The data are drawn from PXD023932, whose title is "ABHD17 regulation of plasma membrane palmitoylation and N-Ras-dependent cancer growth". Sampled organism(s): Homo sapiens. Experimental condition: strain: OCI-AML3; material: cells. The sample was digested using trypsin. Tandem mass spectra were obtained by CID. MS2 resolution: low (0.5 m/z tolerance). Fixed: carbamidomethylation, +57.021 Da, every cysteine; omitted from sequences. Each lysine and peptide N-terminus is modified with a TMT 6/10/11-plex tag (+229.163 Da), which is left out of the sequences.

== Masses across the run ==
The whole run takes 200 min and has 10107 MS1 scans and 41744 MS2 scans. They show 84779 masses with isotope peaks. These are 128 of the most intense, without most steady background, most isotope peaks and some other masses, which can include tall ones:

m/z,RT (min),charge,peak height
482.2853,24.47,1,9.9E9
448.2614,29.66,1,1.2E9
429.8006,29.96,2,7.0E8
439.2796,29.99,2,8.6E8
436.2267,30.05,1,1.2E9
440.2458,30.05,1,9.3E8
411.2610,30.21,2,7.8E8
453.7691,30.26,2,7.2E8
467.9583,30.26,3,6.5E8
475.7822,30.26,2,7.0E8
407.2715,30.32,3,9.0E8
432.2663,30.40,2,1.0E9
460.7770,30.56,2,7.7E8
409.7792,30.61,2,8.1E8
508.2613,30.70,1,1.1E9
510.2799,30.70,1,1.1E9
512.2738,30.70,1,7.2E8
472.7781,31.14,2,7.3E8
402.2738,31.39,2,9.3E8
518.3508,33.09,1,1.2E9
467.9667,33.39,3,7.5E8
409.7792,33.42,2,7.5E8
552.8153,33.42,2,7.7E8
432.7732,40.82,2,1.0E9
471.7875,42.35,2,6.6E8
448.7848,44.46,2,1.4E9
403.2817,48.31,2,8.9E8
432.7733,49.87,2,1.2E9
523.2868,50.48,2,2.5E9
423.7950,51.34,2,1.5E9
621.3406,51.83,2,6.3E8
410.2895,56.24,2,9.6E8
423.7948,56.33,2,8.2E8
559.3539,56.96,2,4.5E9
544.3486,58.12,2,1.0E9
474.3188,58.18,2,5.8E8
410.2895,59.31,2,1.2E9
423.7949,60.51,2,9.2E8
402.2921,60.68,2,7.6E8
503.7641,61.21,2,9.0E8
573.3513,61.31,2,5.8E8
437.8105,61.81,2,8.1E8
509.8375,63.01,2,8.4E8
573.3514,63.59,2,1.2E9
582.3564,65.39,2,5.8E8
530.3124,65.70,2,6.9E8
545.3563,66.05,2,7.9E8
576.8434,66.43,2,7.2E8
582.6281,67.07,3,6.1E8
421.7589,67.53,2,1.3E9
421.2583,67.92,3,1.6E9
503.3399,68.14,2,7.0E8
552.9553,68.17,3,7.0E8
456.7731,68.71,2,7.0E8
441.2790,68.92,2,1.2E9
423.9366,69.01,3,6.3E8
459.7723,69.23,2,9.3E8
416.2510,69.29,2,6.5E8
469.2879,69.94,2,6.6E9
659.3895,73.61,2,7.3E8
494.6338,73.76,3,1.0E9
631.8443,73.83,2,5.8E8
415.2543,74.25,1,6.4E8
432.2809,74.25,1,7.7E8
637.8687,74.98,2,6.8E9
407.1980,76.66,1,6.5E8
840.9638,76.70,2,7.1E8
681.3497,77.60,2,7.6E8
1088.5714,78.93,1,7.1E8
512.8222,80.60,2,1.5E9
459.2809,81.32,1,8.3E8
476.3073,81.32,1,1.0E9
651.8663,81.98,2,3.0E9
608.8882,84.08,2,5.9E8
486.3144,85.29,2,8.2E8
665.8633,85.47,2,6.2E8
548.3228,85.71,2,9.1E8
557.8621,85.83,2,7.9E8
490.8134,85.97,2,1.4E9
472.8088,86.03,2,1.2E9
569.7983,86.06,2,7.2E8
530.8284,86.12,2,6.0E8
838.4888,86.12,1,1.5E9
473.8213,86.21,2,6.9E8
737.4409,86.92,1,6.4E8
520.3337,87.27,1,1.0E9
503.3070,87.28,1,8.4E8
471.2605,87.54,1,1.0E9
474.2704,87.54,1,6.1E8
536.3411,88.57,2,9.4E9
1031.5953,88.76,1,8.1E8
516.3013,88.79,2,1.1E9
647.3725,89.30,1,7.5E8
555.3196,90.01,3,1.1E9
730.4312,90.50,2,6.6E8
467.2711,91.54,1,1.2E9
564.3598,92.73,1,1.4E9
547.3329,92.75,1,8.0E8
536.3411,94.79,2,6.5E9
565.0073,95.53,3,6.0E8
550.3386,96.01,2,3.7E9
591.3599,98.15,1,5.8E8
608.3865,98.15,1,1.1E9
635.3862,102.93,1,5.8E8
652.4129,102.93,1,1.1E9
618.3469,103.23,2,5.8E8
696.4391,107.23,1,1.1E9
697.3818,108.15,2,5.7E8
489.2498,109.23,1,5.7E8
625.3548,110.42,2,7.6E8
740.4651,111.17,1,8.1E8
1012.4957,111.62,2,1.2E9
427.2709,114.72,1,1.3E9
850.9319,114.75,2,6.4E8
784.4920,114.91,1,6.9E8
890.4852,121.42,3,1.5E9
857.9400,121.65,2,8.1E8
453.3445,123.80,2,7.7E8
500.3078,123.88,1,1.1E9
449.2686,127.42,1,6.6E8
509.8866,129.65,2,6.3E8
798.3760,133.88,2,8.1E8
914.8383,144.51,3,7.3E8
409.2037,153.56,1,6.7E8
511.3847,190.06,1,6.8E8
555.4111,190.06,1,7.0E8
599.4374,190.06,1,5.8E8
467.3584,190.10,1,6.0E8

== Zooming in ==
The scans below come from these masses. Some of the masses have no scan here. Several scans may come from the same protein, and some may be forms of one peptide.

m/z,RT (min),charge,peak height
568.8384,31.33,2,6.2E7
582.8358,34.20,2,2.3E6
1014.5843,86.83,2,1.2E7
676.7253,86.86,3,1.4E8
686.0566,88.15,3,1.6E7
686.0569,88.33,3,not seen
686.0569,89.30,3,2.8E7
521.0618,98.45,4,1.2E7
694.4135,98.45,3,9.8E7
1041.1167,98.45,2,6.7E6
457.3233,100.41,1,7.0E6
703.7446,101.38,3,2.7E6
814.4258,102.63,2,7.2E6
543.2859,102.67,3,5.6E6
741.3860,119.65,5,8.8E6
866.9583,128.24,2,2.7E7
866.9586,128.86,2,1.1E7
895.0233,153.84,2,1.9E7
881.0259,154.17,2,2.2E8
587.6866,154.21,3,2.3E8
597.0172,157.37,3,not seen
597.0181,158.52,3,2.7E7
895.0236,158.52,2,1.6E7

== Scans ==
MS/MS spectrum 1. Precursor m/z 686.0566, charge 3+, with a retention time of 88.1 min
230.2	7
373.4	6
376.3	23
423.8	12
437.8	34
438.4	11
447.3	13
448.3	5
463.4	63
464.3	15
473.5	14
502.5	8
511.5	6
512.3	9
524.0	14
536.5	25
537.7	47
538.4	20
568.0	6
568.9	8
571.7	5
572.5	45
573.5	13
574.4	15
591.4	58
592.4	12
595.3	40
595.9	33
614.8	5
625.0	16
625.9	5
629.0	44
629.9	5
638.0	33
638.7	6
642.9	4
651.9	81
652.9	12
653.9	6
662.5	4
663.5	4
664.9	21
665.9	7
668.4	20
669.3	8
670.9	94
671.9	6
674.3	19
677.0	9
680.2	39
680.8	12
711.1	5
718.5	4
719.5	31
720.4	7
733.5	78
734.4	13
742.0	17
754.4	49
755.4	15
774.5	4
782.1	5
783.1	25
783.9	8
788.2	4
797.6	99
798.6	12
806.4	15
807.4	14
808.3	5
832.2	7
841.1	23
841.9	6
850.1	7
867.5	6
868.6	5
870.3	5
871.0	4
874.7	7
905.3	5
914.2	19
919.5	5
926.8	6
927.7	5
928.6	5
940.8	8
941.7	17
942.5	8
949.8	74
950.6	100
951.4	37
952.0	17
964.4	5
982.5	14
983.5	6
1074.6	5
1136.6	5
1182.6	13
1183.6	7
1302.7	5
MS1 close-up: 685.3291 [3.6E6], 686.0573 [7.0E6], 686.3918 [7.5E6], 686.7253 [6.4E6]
Proposed peptide: SKAEAES(+27.99)LYQSK [90%]
Peak assignments: 376.3 (y1+); 463.4 (y2+); 591.4 (y3+); 754.4 (y4+); 867.5 (y5+); 982.5 (y6+); 1182.6 (y8+); 674.3 (b2+); 373.4 (b3++); 874.7 (b4+); 437.8 (b4++); 473.5 (b5++); 1074.6 (b6+); 537.7 (b6++); 595.3 (b7++); 1302.7 (b8+); 651.9 (b8++); 733.5 (b9++); 797.6 (b10++); 841.1 (b11++); 574.4 (y3-NH3+); 928.6 (b5-NH3+); 680.2 (prec-H2O+++); 464.3 (y2+ isotope); 592.4 (y3+ isotope); 755.4 (y4+ isotope); 983.5 (y6+ isotope); 1183.6 (y8+ isotope)

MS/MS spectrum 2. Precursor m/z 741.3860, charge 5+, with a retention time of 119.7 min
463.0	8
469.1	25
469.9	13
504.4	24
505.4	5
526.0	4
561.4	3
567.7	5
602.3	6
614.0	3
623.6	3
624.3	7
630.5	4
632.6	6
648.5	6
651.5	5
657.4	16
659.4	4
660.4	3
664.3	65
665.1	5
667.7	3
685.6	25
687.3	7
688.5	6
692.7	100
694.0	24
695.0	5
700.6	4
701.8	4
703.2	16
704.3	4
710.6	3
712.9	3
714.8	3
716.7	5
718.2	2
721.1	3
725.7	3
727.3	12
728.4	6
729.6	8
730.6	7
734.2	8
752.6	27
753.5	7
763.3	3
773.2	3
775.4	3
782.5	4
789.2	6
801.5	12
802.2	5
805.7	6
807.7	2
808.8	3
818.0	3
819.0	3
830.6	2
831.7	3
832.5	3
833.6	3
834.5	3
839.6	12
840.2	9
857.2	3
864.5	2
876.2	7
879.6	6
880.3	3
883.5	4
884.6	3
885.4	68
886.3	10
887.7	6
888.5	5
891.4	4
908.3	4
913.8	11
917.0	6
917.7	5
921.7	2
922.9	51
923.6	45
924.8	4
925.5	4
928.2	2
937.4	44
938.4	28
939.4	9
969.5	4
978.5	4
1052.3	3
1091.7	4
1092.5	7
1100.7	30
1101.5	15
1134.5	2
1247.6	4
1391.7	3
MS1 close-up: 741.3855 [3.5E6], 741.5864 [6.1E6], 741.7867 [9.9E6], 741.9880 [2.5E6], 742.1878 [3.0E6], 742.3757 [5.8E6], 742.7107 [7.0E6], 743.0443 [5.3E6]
Proposed peptide: LGSYKPVNSVPFEDGHTDNHLPLLENNTH [99%]
Peak assignments: 727.3 (y6+); 840.2 (y7+); 937.4 (y8+); 913.8 (y16++); 1100.7 (y19++); 734.2 (y19+++); 504.4 (b5++); 703.2 (b9++); 752.6 (b10++); 839.6 (b19+++); 885.4 (b20+++); 922.9 (b21+++); 469.1 (y8++ or b3-H2O+); 728.4 (y6+ isotope); 938.4 (y8+ isotope)

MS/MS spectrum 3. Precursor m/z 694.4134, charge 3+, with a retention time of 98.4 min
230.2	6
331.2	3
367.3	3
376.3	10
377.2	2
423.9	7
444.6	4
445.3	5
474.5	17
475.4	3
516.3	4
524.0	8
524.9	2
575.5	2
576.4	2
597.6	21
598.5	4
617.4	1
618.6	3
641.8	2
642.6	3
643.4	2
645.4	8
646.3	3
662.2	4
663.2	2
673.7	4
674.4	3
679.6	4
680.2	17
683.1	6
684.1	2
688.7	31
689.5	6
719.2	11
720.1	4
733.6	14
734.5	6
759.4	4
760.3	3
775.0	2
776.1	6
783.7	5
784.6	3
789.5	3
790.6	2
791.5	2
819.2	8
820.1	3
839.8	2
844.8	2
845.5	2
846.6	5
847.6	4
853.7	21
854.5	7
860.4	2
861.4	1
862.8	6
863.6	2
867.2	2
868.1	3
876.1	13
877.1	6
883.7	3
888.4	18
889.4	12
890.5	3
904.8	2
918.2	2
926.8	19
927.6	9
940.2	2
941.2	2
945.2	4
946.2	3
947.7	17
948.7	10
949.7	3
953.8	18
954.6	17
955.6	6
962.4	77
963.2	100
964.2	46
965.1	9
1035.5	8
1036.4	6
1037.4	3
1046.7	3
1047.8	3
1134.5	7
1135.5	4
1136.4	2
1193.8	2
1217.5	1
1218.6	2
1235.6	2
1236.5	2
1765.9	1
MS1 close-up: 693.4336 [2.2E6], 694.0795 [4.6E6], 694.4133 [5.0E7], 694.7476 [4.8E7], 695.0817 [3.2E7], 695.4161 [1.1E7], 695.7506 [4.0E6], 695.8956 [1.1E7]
Proposed peptide: TNAENEFVTIKK [99%]
Peak assignments: 376.3 (y1+); 733.6 (y2+); 367.3 (y2++); 846.6 (y3+); 423.9 (y3++); 947.7 (y4+); 474.5 (y4++); 1046.7 (y5+); 524.0 (y5++); 1193.8 (y6+); 597.6 (y6++); 662.2 (y7++); 719.2 (y8++); 783.7 (y9++); 819.2 (y10++); 876.1 (y11++); 331.2 (b1+); 445.3 (b2+); 516.3 (b3+); 645.4 (b4+); 759.4 (b5+); 888.4 (b6+); 444.6 (b6++); 1035.5 (b7+); 1134.5 (b8+); 1235.6 (b9+); 853.7 (b11++); 688.7 (prec-H2O+++); 377.2 (y1+ isotope); 646.3 (b4+ isotope); 734.5 (y2+ isotope); 889.4 (b6+ isotope); 948.7 (y4+ isotope); 1036.4 (b7+ isotope); 1135.5 (b8+ isotope); 1236.5 (b9+ isotope)

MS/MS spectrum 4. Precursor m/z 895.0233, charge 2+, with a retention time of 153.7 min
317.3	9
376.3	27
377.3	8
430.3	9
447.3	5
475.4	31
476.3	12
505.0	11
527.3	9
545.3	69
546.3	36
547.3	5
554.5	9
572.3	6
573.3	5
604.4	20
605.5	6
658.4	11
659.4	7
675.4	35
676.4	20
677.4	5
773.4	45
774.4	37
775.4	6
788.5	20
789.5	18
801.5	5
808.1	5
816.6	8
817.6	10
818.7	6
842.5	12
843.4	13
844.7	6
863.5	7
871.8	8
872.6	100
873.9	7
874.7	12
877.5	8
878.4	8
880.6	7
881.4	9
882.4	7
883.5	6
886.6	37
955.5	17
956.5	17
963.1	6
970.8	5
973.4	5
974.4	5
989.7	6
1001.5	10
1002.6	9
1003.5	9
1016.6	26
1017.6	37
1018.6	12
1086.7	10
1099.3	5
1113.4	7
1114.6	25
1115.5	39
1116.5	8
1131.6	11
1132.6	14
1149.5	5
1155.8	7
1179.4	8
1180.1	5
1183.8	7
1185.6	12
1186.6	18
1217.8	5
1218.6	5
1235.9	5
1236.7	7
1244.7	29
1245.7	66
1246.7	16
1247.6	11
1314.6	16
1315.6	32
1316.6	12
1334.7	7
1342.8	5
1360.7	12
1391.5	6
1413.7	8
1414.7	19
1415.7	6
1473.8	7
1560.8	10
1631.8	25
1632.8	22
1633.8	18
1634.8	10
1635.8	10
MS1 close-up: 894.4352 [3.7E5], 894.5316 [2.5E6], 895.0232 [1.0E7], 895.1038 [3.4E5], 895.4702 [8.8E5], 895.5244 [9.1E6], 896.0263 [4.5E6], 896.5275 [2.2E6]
Proposed peptide: SLDLDS(+27.99)IIAEVK [30%]
Peak assignments: 376.3 (y1+); 475.4 (y2+); 604.4 (y3+); 675.4 (y4+); 788.5 (y5+); 1016.6 (y7+); 1131.6 (y8+); 1244.7 (y9+); 317.3 (b1+); 430.3 (b2+); 545.3 (b3+); 658.4 (b4+); 773.4 (b5+); 1001.5 (b7+); 1114.6 (b8+); 1185.6 (b9+); 1314.6 (b10+); 1413.7 (b11+); 527.3 (b3-H2O+); 973.4 (a7+); 1086.7 (a8+); 377.3 (y1+ isotope); 476.3 (y2+ isotope); 605.5 (y3+ isotope); 676.4 (y4+ isotope)

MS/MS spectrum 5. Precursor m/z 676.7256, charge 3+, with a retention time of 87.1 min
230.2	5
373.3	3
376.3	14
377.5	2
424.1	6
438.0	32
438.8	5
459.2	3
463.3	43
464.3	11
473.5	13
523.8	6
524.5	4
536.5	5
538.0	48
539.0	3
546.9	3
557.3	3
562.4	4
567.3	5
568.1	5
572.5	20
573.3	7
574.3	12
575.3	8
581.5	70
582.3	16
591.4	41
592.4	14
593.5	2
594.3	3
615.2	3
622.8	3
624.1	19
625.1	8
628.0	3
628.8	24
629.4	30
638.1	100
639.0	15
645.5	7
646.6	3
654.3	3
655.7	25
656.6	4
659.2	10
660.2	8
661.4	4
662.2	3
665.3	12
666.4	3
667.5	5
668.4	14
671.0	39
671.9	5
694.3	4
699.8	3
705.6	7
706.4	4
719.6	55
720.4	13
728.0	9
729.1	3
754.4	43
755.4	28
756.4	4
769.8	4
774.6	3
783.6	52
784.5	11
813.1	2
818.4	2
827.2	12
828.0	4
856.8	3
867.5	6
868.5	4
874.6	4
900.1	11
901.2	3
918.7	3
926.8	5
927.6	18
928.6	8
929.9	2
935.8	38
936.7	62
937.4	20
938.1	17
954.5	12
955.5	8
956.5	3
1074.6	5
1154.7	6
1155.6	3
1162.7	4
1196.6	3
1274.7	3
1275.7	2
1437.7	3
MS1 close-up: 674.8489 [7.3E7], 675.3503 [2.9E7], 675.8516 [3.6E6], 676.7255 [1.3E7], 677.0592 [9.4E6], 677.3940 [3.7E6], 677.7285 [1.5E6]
Compared with scan 1, the neutral mass is about 27.99 Da lighter. The peaks in common include scan 1's b5++, b6+, b6++, y1+, y2+, y3+, y4+ and y5+. Shifted by that mass, divided by the ion's charge: that scan's b7++ to 581.5, b8+ to 1274.7, b8++ to 638.1, b9++ to 719.6, b10++ to 783.6.
Proposed peptide: SKAEAESLYQSK [99%]
Peak assignments: 376.3 (y1+); 463.3 (y2+); 591.4 (y3+); 754.4 (y4+); 867.5 (y5+); 954.5 (y6+); 1154.7 (y8+); 874.6 (b4+); 438.0 (b4++); 473.5 (b5++); 1074.6 (b6+); 538.0 (b6++); 581.5 (b7++); 1274.7 (b8+); 638.1 (b8++); 1437.7 (b9+); 719.6 (b9++); 783.6 (b10++); 827.2 (b11++); 574.3 (y3-NH3+); 927.6 (b5-H2O+); 572.5 (b7-H2O++); 628.8 (b8-H2O++); 671.0 (prec-H2O+++); 464.3 (y2+ isotope); 592.4 (y3+ isotope); 868.5 (y5+ isotope); 955.5 (y6+ isotope); 1155.6 (y8+ isotope); 1275.7 (b8+ isotope)

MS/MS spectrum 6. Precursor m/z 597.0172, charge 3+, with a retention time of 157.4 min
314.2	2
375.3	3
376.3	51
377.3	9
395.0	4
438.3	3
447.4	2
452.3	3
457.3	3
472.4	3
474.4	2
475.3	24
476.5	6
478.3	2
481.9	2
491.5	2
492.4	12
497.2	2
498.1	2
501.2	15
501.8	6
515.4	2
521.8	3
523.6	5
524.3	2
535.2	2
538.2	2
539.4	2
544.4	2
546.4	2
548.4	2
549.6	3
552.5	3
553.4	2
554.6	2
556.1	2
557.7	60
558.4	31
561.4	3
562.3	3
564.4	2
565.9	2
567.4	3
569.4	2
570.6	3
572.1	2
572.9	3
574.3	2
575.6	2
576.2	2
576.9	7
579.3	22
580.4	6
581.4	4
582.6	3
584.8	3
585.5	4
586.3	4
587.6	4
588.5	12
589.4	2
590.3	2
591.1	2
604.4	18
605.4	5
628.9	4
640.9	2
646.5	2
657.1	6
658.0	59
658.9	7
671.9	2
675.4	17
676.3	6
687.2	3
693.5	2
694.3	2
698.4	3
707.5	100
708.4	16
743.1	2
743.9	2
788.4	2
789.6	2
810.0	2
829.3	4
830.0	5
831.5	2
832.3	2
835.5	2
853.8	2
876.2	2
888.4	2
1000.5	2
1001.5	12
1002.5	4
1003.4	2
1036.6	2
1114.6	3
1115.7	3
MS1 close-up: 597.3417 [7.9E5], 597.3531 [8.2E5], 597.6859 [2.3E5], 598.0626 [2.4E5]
Proposed peptide: S(+27.99)LDLDSIIAEVK [80%]
Peak assignments: 376.3 (y1+); 475.3 (y2+); 604.4 (y3+); 675.4 (y4+); 552.5 (y8++); 1001.5 (b7+); 501.2 (b7++); 1114.6 (b8+); 557.7 (b8++); 658.0 (b10++); 707.5 (b11++); 457.3 (y2-H2O+); 492.4 (b7-H2O++); 377.3 (y1+ isotope); 476.5 (y2+ isotope); 605.4 (y3+ isotope); 676.3 (y4+ isotope); 1002.5 (b7+ isotope)

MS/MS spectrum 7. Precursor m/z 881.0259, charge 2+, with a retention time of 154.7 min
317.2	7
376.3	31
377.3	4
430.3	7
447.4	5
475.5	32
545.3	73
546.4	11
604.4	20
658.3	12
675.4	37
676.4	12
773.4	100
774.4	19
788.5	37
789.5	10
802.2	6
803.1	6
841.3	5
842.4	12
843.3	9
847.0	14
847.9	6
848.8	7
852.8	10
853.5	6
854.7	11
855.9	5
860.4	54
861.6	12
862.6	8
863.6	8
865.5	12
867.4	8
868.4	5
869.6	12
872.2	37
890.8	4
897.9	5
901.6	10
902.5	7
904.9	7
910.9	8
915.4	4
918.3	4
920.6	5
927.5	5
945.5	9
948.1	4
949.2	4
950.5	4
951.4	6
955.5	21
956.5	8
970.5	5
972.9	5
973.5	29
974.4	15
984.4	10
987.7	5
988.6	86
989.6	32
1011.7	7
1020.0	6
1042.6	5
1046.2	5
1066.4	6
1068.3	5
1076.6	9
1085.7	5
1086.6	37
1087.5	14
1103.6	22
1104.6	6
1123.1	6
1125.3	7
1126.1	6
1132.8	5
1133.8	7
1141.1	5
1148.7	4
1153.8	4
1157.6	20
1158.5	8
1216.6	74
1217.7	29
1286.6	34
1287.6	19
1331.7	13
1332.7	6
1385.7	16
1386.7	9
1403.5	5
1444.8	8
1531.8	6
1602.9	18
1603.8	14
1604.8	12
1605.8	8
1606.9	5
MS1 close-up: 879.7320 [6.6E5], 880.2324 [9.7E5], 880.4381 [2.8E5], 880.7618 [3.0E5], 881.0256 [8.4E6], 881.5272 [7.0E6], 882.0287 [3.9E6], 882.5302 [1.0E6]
Proposed peptide: SLDLDSIIAEVK [99%]
Peak assignments: 376.3 (y1+); 475.5 (y2+); 604.4 (y3+); 675.4 (y4+); 788.5 (y5+); 901.6 (y6+); 988.6 (y7+); 1103.6 (y8+); 1216.6 (y9+); 1331.7 (y10+); 1444.8 (y11+); 317.2 (b1+); 430.3 (b2+); 545.3 (b3+); 658.3 (b4+); 773.4 (b5+); 860.4 (b6+); 973.5 (b7+); 1086.6 (b8+); 1157.6 (b9+); 1286.6 (b10+); 1385.7 (b11+); 970.5 (y7-H2O+); 1085.7 (y8-H2O+); 842.4 (b6-H2O+); 955.5 (b7-H2O+); 945.5 (a7+); 872.2 (prec-H2O++); 377.3 (y1+ isotope); 546.4 (b3+ isotope); 676.4 (y4+ isotope); 774.4 (b5+ isotope); 789.5 (y5+ isotope); 861.6 (b6+ isotope); 902.5 (y6+ isotope); 956.5 (b7-H2O+ isotope); 974.4 (b7+ isotope); 989.6 (y7+ isotope); 1087.5 (b8+ isotope); 1104.6 (y8+ isotope); 1158.5 (b9+ isotope); 1217.7 (y9+ isotope); 1287.6 (b10+ isotope); 1332.7 (y10+ isotope); 1386.7 (b11+ isotope)

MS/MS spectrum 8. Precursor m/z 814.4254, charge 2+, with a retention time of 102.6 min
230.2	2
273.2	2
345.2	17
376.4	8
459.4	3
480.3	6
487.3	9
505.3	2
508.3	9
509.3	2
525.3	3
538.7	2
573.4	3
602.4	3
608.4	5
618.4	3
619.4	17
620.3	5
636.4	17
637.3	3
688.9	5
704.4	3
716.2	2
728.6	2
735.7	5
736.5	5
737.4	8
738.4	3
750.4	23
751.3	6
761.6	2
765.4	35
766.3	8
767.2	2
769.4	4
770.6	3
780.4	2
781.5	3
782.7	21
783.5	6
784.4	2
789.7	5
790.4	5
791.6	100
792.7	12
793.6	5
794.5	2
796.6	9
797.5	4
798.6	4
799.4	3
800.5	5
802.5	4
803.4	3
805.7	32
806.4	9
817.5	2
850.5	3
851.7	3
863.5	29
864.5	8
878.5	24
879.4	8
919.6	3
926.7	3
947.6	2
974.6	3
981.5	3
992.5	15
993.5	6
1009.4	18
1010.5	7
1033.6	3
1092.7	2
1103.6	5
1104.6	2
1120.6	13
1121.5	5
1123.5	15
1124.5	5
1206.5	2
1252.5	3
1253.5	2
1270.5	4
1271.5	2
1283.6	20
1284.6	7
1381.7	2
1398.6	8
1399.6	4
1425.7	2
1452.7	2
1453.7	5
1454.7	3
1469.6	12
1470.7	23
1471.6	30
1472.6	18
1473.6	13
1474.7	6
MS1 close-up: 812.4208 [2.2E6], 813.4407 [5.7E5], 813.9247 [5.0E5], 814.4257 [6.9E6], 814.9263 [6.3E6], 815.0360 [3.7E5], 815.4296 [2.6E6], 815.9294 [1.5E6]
Proposed peptide: DYQELMNT(+27.99)K [90%]
Peak assignments: 376.4 (y1+); 505.3 (y2+); 619.4 (y3+); 750.4 (y4+); 863.5 (y5+); 992.5 (y6+); 1120.6 (y7+); 1283.6 (y8+); 345.2 (b1+); 508.3 (b2+); 636.4 (b3+); 765.4 (b4+); 878.5 (b5+); 1009.4 (b6+); 1123.5 (b7+); 1252.5 (b8+); 487.3 (y2-H2O+); 602.4 (y3-NH3+); 974.6 (y6-H2O+); 1103.6 (y7-NH3+); 618.4 (b3-H2O+); 480.3 (a2+); 608.4 (a3+); 737.4 (a4+); 850.5 (a5+); 981.5 (a6+); 805.7 (prec-H2O++); 509.3 (b2+ isotope); 620.3 (y3+ isotope); 637.3 (b3+ isotope); 751.3 (y4+ isotope); 766.3 (b4+ isotope); 864.5 (y5+ isotope); 879.4 (b5+ isotope); 993.5 (y6+ isotope); 1010.5 (b6+ isotope); 1104.6 (y7-NH3+ isotope); 1121.5 (y7+ isotope); 1124.5 (b7+ isotope); 1253.5 (b8+ isotope); 1284.6 (y8+ isotope)

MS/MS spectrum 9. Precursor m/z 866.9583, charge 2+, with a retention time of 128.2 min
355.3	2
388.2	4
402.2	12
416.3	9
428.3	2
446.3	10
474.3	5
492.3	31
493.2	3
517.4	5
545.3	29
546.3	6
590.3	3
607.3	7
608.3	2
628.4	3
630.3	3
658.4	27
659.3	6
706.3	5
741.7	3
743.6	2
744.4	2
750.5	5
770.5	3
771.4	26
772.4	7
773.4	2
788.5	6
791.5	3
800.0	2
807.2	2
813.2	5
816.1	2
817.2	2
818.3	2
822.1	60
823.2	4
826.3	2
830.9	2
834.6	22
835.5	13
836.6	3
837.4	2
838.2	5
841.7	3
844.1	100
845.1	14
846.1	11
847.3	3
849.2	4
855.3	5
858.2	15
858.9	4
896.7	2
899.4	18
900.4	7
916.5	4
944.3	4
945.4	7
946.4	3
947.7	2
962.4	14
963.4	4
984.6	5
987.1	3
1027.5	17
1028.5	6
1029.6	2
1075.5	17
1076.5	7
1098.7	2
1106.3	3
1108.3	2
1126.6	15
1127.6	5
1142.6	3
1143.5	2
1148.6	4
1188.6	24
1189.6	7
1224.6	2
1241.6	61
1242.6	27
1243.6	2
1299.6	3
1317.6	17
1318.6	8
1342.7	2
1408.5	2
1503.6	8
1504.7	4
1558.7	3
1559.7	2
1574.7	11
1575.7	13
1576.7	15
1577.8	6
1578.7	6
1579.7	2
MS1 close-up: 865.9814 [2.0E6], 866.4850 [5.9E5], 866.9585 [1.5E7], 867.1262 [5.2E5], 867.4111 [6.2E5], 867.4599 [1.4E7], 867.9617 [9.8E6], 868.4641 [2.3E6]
Proposed peptide: WELLQQVDTS(+27.99)TR [50%]; WELLQQVDTST(+27.99)R [35%]; WELLQQVDT(+27.99)STR [5%]
The site of the modification is ambiguous.
Peak assignments for the leading candidate: 492.3 (y4+); 607.3 (y5+); 706.3 (y6+); 962.4 (y8+); 1075.5 (y9+); 1188.6 (y10+); 1317.6 (y11+); 416.3 (b1+); 545.3 (b2+); 658.4 (b3+); 771.4 (b4+); 899.4 (b5+); 1027.5 (b6+); 1126.6 (b7+); 1241.6 (b8+); 1342.7 (b9+); 1558.7 (b11+); 590.3 (y5-NH3+); 944.3 (y8-H2O+); 945.4 (y8-NH3+); 1299.6 (y11-H2O+); 1224.6 (b8-NH3+); 388.2 (a1+); 630.3 (a3+); 858.2 (prec-H2O++); 493.2 (y4+ isotope); 546.3 (b2+ isotope); 608.3 (y5+ isotope); 772.4 (b4+ isotope); 900.4 (b5+ isotope); 946.4 (y8-NH3+ isotope); 963.4 (y8+ isotope); 1028.5 (b6+ isotope); 1076.5 (y9+ isotope); 1127.6 (b7+ isotope); 1189.6 (y10+ isotope); 1242.6 (b8+ isotope); 1318.6 (y11+ isotope); 1559.7 (b11+ isotope)

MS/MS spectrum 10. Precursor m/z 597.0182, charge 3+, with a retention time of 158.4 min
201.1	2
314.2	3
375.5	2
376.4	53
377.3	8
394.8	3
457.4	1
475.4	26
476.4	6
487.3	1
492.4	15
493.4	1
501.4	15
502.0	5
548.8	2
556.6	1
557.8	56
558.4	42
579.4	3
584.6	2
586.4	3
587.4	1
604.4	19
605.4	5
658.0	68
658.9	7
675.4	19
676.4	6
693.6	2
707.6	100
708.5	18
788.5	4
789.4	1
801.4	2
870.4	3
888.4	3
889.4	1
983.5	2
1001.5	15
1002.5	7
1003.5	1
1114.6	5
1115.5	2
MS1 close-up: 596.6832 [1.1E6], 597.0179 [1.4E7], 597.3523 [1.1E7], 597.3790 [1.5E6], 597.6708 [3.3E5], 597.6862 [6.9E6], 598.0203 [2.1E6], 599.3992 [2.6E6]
Against scan 7, this peptide measures about 28.00 Da heavier. The peaks in common include that scan's y1+, y2+, y3+, y4+ and y5+. Shifted by that mass: scan 7's b5+ to 801.4, b6+ to 888.4, b7+ to 1001.5, b8+ to 1114.6.
Proposed peptide: S(+27.99)LDLDSIIAEVK [85%]
Peak assignments: 376.4 (y1+); 475.4 (y2+); 604.4 (y3+); 675.4 (y4+); 788.5 (y5+); 394.8 (y5++); 801.4 (b5+); 888.4 (b6+); 1001.5 (b7+); 501.4 (b7++); 1114.6 (b8+); 557.8 (b8++); 658.0 (b10++); 707.6 (b11++); 586.4 (y3-H2O+); 870.4 (b6-H2O+); 983.5 (b7-H2O+); 492.4 (b7-H2O++); 377.3 (y1+ isotope); 476.4 (y2+ isotope); 587.4 (y3-H2O+ isotope); 605.4 (y3+ isotope); 676.4 (y4+ isotope); 789.4 (y5+ isotope); 889.4 (b6+ isotope); 1002.5 (b7+ isotope); 1115.5 (b8+ isotope)

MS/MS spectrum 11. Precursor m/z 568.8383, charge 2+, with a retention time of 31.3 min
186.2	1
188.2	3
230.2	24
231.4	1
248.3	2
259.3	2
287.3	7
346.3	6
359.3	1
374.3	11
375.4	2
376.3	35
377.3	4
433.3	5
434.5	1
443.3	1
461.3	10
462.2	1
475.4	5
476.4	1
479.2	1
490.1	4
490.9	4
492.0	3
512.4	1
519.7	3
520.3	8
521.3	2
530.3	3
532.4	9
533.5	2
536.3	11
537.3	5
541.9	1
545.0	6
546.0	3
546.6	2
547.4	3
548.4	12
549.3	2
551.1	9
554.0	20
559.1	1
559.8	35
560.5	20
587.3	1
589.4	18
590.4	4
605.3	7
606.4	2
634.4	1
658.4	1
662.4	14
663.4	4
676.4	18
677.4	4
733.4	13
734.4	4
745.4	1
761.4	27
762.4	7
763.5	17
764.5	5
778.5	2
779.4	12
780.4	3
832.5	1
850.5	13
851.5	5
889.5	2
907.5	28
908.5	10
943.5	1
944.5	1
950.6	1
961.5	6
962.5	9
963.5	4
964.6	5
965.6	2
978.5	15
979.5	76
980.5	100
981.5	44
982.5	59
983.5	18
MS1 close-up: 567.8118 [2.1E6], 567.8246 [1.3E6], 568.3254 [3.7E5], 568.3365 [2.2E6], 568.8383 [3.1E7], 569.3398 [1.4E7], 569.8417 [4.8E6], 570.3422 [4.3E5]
Proposed peptide: GSSSGGVK [99%]
Peak assignments: 376.3 (y1+); 475.4 (y2+); 532.4 (y3+); 589.4 (y4+); 676.4 (y5+); 763.5 (y6+); 850.5 (y7+); 287.3 (b1+); 374.3 (b2+); 461.3 (b3+); 548.4 (b4+); 605.3 (b5+); 662.4 (b6+); 761.4 (b7+); 530.3 (b4-H2O+); 259.3 (a1+); 346.3 (a2+); 433.3 (a3+); 520.3 (a4+); 733.4 (a7+); 559.8 (prec-H2O++); 375.4 (b2+ isotope); 377.3 (y1+ isotope); 462.2 (b3+ isotope); 476.4 (y2+ isotope); 533.5 (y3+ isotope); 549.3 (b4+ isotope); 590.4 (y4+ isotope); 606.4 (b5+ isotope); 663.4 (b6+ isotope); 677.4 (y5+ isotope); 762.4 (b7+ isotope); 764.5 (y6+ isotope); 851.5 (y7+ isotope)

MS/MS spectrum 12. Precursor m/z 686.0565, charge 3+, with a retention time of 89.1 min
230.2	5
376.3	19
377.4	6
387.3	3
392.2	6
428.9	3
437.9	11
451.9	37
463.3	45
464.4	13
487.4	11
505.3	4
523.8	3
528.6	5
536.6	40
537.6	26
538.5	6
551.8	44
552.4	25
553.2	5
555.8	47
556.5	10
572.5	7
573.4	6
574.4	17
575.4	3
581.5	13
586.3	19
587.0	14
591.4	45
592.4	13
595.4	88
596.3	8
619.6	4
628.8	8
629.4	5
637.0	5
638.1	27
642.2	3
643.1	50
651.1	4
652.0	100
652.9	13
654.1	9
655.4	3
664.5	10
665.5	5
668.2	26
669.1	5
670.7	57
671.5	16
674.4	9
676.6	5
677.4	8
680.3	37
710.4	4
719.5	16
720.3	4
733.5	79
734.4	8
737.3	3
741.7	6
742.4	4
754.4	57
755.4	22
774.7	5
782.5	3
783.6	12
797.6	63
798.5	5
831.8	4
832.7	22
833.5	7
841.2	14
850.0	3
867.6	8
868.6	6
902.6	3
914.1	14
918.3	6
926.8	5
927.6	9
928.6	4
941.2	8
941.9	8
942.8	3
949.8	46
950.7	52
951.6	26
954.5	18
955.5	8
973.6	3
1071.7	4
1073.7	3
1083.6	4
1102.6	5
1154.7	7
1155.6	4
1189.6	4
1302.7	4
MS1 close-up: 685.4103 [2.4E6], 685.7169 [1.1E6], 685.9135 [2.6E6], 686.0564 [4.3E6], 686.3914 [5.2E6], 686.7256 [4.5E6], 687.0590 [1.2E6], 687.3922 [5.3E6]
The same precursor as scan 1. A modification may sit on another residue here, which would move the fragments between the two sites. Shared peaks include that scan's b9++, b10++, b11++, y1+, y2+, y3+, y4+ and y5+.
Proposed peptide: S(+27.99)KAEAESLYQSK [85%]
Peak assignments: 376.3 (y1+); 463.3 (y2+); 591.4 (y3+); 754.4 (y4+); 867.6 (y5+); 954.5 (y6+); 1083.6 (y7+); 1154.7 (y8+); 902.6 (b4+); 451.9 (b4++); 973.6 (b5+); 487.4 (b5++); 1102.6 (b6+); 551.8 (b6++); 1189.6 (b7+); 595.4 (b7++); 1302.7 (b8+); 652.0 (b8++); 733.5 (b9++); 797.6 (b10++); 841.2 (b11++); 574.4 (y3-NH3+); 586.3 (b7-H2O++); 674.4 (a2+); 680.3 (prec-H2O+++); 377.4 (y1+ isotope); 464.4 (y2+ isotope); 575.4 (y3-NH3+ isotope); 592.4 (y3+ isotope); 755.4 (y4+ isotope); 868.6 (y5+ isotope); 955.5 (y6+ isotope); 1155.6 (y8+ isotope)

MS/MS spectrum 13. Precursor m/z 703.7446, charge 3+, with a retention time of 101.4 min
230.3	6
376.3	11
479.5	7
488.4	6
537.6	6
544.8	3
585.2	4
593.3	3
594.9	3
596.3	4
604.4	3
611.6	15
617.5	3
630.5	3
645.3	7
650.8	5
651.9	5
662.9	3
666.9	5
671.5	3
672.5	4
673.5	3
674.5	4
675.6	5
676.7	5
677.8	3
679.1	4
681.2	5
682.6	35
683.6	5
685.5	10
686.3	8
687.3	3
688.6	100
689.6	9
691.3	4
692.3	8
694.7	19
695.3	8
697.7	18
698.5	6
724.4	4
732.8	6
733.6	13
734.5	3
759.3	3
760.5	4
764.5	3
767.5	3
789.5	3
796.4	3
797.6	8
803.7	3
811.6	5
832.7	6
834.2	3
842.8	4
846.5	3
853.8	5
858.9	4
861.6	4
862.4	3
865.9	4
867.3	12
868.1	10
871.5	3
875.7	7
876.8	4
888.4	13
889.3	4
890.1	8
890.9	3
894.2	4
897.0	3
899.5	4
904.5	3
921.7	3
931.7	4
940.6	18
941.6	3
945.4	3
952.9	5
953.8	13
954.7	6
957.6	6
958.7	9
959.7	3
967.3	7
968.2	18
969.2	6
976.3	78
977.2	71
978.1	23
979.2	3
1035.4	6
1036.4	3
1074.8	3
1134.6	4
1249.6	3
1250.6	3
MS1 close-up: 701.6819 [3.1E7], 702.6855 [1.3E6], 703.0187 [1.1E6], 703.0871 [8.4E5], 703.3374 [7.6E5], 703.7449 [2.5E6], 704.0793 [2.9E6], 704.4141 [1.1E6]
Relative to scan 3, this peptide measures about 27.99 Da heavier. Shared peaks include scan 3's b4+, b5+, b6+, b7+, b8+, y1+, y2+ and y3+. Moved by the same mass, divided by the ion's charge: that scan's b11++ to 867.3, y5+ to 1074.8, y6++ to 611.6, y9++ to 797.6, y11++ to 890.1.
Proposed peptide: TNAENEFVT(+27.99)IKK [90%]
Peak assignments: 376.3 (y1+); 733.6 (y2+); 846.5 (y3+); 1074.8 (y5+); 611.6 (y6++); 797.6 (y9++); 890.1 (y11++); 645.3 (b4+); 759.3 (b5+); 888.4 (b6+); 1035.4 (b7+); 1134.6 (b8+); 688.6 (b10++); 867.3 (b11++); 958.7 (y4-NH3+); 734.5 (y2+ isotope); 889.3 (b6+ isotope); 959.7 (y4-NH3+ isotope); 1036.4 (b7+ isotope)

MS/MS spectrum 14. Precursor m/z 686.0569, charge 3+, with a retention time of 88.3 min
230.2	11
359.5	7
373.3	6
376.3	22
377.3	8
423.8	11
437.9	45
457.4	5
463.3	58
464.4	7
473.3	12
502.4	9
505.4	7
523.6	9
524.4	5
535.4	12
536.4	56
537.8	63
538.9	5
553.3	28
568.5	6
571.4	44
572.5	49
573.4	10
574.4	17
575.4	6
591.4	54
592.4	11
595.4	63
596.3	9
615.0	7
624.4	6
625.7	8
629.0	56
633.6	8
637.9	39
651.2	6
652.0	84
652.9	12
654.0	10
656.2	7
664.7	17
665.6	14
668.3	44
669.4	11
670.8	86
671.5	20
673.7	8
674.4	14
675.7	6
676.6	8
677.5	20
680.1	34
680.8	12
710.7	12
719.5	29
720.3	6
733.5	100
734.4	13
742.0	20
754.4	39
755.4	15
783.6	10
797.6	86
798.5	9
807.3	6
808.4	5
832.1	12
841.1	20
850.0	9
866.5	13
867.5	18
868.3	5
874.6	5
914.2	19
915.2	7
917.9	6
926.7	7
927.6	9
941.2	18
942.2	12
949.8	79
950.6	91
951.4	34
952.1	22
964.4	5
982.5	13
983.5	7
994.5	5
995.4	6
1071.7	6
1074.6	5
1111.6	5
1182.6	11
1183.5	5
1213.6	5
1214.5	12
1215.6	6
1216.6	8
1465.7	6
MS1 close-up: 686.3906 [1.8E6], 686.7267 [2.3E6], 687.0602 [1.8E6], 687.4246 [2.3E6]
Same precursor as scan 1 and at about the same time. Shared peaks include scan 1's b11++, y1+, y2+, y3+, y4+, y5+, y6+ and y8+.
Proposed peptide: SKAEAES(+27.99)LYQSK [90%]
Peak assignments: 376.3 (y1+); 463.3 (y2+); 591.4 (y3+); 754.4 (y4+); 867.5 (y5+); 982.5 (y6+); 1111.6 (y7+); 1182.6 (y8+); 674.4 (b2+); 373.3 (b3++); 874.6 (b4+); 437.9 (b4++); 473.3 (b5++); 1074.6 (b6+); 537.8 (b6++); 595.4 (b7++); 652.0 (b8++); 1465.7 (b9+); 733.5 (b9++); 797.6 (b10++); 841.1 (b11++); 574.4 (y3-NH3+); 927.6 (b5-H2O+); 832.1 (b11-H2O++); 680.1 (prec-H2O+++); 377.3 (y1+ isotope); 464.4 (y2+ isotope); 575.4 (y3-NH3+ isotope); 592.4 (y3+ isotope); 755.4 (y4+ isotope); 868.3 (y5+ isotope); 983.5 (y6+ isotope); 1183.5 (y8+ isotope)

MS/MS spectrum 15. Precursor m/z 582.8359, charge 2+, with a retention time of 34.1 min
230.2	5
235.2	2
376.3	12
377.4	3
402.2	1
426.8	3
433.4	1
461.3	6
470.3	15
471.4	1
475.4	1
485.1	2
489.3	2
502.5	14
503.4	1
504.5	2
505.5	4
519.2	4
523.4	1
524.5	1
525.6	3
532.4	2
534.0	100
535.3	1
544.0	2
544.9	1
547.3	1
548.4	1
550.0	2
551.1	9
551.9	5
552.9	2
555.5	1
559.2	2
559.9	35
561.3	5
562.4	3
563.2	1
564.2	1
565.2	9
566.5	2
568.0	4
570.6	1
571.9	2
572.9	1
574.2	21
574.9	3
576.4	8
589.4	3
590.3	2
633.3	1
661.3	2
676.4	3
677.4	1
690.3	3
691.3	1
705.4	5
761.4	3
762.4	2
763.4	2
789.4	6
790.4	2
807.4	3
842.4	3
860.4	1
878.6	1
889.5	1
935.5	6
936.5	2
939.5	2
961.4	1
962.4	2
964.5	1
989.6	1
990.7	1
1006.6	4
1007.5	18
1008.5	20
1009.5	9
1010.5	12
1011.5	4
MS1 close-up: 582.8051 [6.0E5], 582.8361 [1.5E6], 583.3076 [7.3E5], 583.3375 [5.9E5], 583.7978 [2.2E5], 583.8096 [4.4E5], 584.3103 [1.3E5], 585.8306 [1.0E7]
Proposed peptide: GS(+27.99)SSGGVK [40%]
Peak assignments: 376.3 (y1+); 532.4 (y3+); 589.4 (y4+); 676.4 (y5+); 763.4 (y6+); 489.3 (b3+); 576.4 (b4+); 690.3 (b6+); 789.4 (b7+); 461.3 (a3+); 761.4 (a7+); 574.2 (prec-H2O++); 377.4 (y1+ isotope); 677.4 (y5+ isotope); 691.3 (b6+ isotope); 790.4 (b7+ isotope)

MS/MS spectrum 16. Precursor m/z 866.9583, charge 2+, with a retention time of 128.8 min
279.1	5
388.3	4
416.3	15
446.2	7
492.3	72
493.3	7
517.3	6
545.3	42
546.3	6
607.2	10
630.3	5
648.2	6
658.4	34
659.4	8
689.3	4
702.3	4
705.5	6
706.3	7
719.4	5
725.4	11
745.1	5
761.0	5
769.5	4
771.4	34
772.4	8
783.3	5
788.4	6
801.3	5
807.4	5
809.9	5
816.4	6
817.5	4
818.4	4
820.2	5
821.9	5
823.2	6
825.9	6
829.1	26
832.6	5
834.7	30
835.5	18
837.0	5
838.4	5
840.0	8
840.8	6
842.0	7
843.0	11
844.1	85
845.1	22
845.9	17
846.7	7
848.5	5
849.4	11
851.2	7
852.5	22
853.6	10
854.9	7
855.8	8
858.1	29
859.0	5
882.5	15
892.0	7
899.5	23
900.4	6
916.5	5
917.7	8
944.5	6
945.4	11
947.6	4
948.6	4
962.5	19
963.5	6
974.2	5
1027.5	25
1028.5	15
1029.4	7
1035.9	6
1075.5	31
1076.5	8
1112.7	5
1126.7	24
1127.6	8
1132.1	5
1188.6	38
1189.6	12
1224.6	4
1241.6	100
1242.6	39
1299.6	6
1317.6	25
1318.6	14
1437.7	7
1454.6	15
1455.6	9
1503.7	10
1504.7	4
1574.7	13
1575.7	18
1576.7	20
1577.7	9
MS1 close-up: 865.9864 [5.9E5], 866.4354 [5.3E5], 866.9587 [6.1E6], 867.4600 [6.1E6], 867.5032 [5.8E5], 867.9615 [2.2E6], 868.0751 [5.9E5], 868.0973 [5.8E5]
Proposed peptide: WELLQQVDTS(+27.99)TR [40%]; WELLQQVDT(+27.99)STR [25%]; WELLQQVDTST(+27.99)R [25%]
The site of the modification is ambiguous.
Peak assignments for the leading candidate: 492.3 (y4+); 607.2 (y5+); 706.3 (y6+); 962.5 (y8+); 1075.5 (y9+); 1188.6 (y10+); 1317.6 (y11+); 416.3 (b1+); 545.3 (b2+); 658.4 (b3+); 771.4 (b4+); 899.5 (b5+); 1027.5 (b6+); 1126.7 (b7+); 1241.6 (b8+); 689.3 (y6-NH3+); 816.4 (y7-H2O+); 944.5 (y8-H2O+); 945.4 (y8-NH3+); 1299.6 (y11-H2O+); 882.5 (b5-NH3+); 1224.6 (b8-NH3+); 388.3 (a1+); 517.3 (a2+); 630.3 (a3+); 858.1 (prec-H2O++); 493.3 (y4+ isotope); 546.3 (b2+ isotope); 772.4 (b4+ isotope); 900.4 (b5+ isotope); 963.5 (y8+ isotope); 1028.5 (b6+ isotope); 1076.5 (y9+ isotope); 1127.6 (b7+ isotope); 1189.6 (y10+ isotope); 1242.6 (b8+ isotope); 1318.6 (y11+ isotope)

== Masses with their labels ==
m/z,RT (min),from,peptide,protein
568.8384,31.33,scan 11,GSSSGGVK,"KRT1 (or a close relative), a contaminant"
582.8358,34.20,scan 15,GS(+27.99)SSGGVK (only a guess),"KRT1 (or a close relative), a contaminant, if the peptide is right"
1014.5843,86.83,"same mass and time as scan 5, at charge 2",SKAEAESLYQSK,"KRT1 (or a close relative), a contaminant"
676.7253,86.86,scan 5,SKAEAESLYQSK,"KRT1 (or a close relative), a contaminant"
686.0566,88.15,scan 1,SKAEAES(+27.99)LYQSK,"KRT1 (or a close relative), a contaminant"
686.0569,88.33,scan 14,SKAEAES(+27.99)LYQSK,"KRT1 (or a close relative), a contaminant"
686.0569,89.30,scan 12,S(+27.99)KAEAESLYQSK,"KRT1 (or a close relative), a contaminant"
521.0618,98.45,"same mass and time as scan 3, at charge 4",TNAENEFVTIKK,"KRT1 (or a close relative), a contaminant"
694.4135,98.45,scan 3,TNAENEFVTIKK,"KRT1 (or a close relative), a contaminant"
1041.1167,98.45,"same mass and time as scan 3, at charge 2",TNAENEFVTIKK,"KRT1 (or a close relative), a contaminant"
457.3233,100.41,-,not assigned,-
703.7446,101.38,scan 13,TNAENEFVT(+27.99)IKK,"KRT1 (or a close relative), a contaminant"
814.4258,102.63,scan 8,DYQELMNT(+27.99)K,"KRT1 (or a close relative), a contaminant"
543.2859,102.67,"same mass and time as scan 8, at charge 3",DYQELMNT(+27.99)K,"KRT1 (or a close relative), a contaminant"
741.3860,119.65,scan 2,LGSYKPVNSVPFEDGHTDNHLPLLENNTH,ERGIC2
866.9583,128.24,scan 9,WELLQQVDTS(+27.99)TR (site uncertain),"KRT1 (or a close relative), a contaminant"
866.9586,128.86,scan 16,WELLQQVDTS(+27.99)TR (site uncertain),"KRT1 (or a close relative), a contaminant"
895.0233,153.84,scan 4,SLDLDS(+27.99)IIAEVK (only a guess),"KRT1 (or a close relative), a contaminant, if the peptide is right"
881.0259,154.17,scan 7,SLDLDSIIAEVK,"KRT1 (or a close relative), a contaminant"
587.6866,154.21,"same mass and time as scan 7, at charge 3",SLDLDSIIAEVK,"KRT1 (or a close relative), a contaminant"
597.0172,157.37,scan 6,S(+27.99)LDLDSIIAEVK (uncertain),"KRT1 (or a close relative), a contaminant, if the peptide is right"
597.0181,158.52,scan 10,S(+27.99)LDLDSIIAEVK,"KRT1 (or a close relative), a contaminant"
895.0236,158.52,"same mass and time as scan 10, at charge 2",S(+27.99)LDLDSIIAEVK,"KRT1 (or a close relative), a contaminant"

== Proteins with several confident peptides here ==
- Scans 1, 3, 5, 7, 8, 9, 10, 11, 12, 13, 14 and 16: 6 peptides of Keratin, type II cytoskeletal 1 (KRT1, P04264), a common contaminant. These scans cover residues 212-223, 278-289, 344-355, 365-376, 464-472 and 617-624 of its 644 residues. Scans 4, 6 and 15 may belong here too.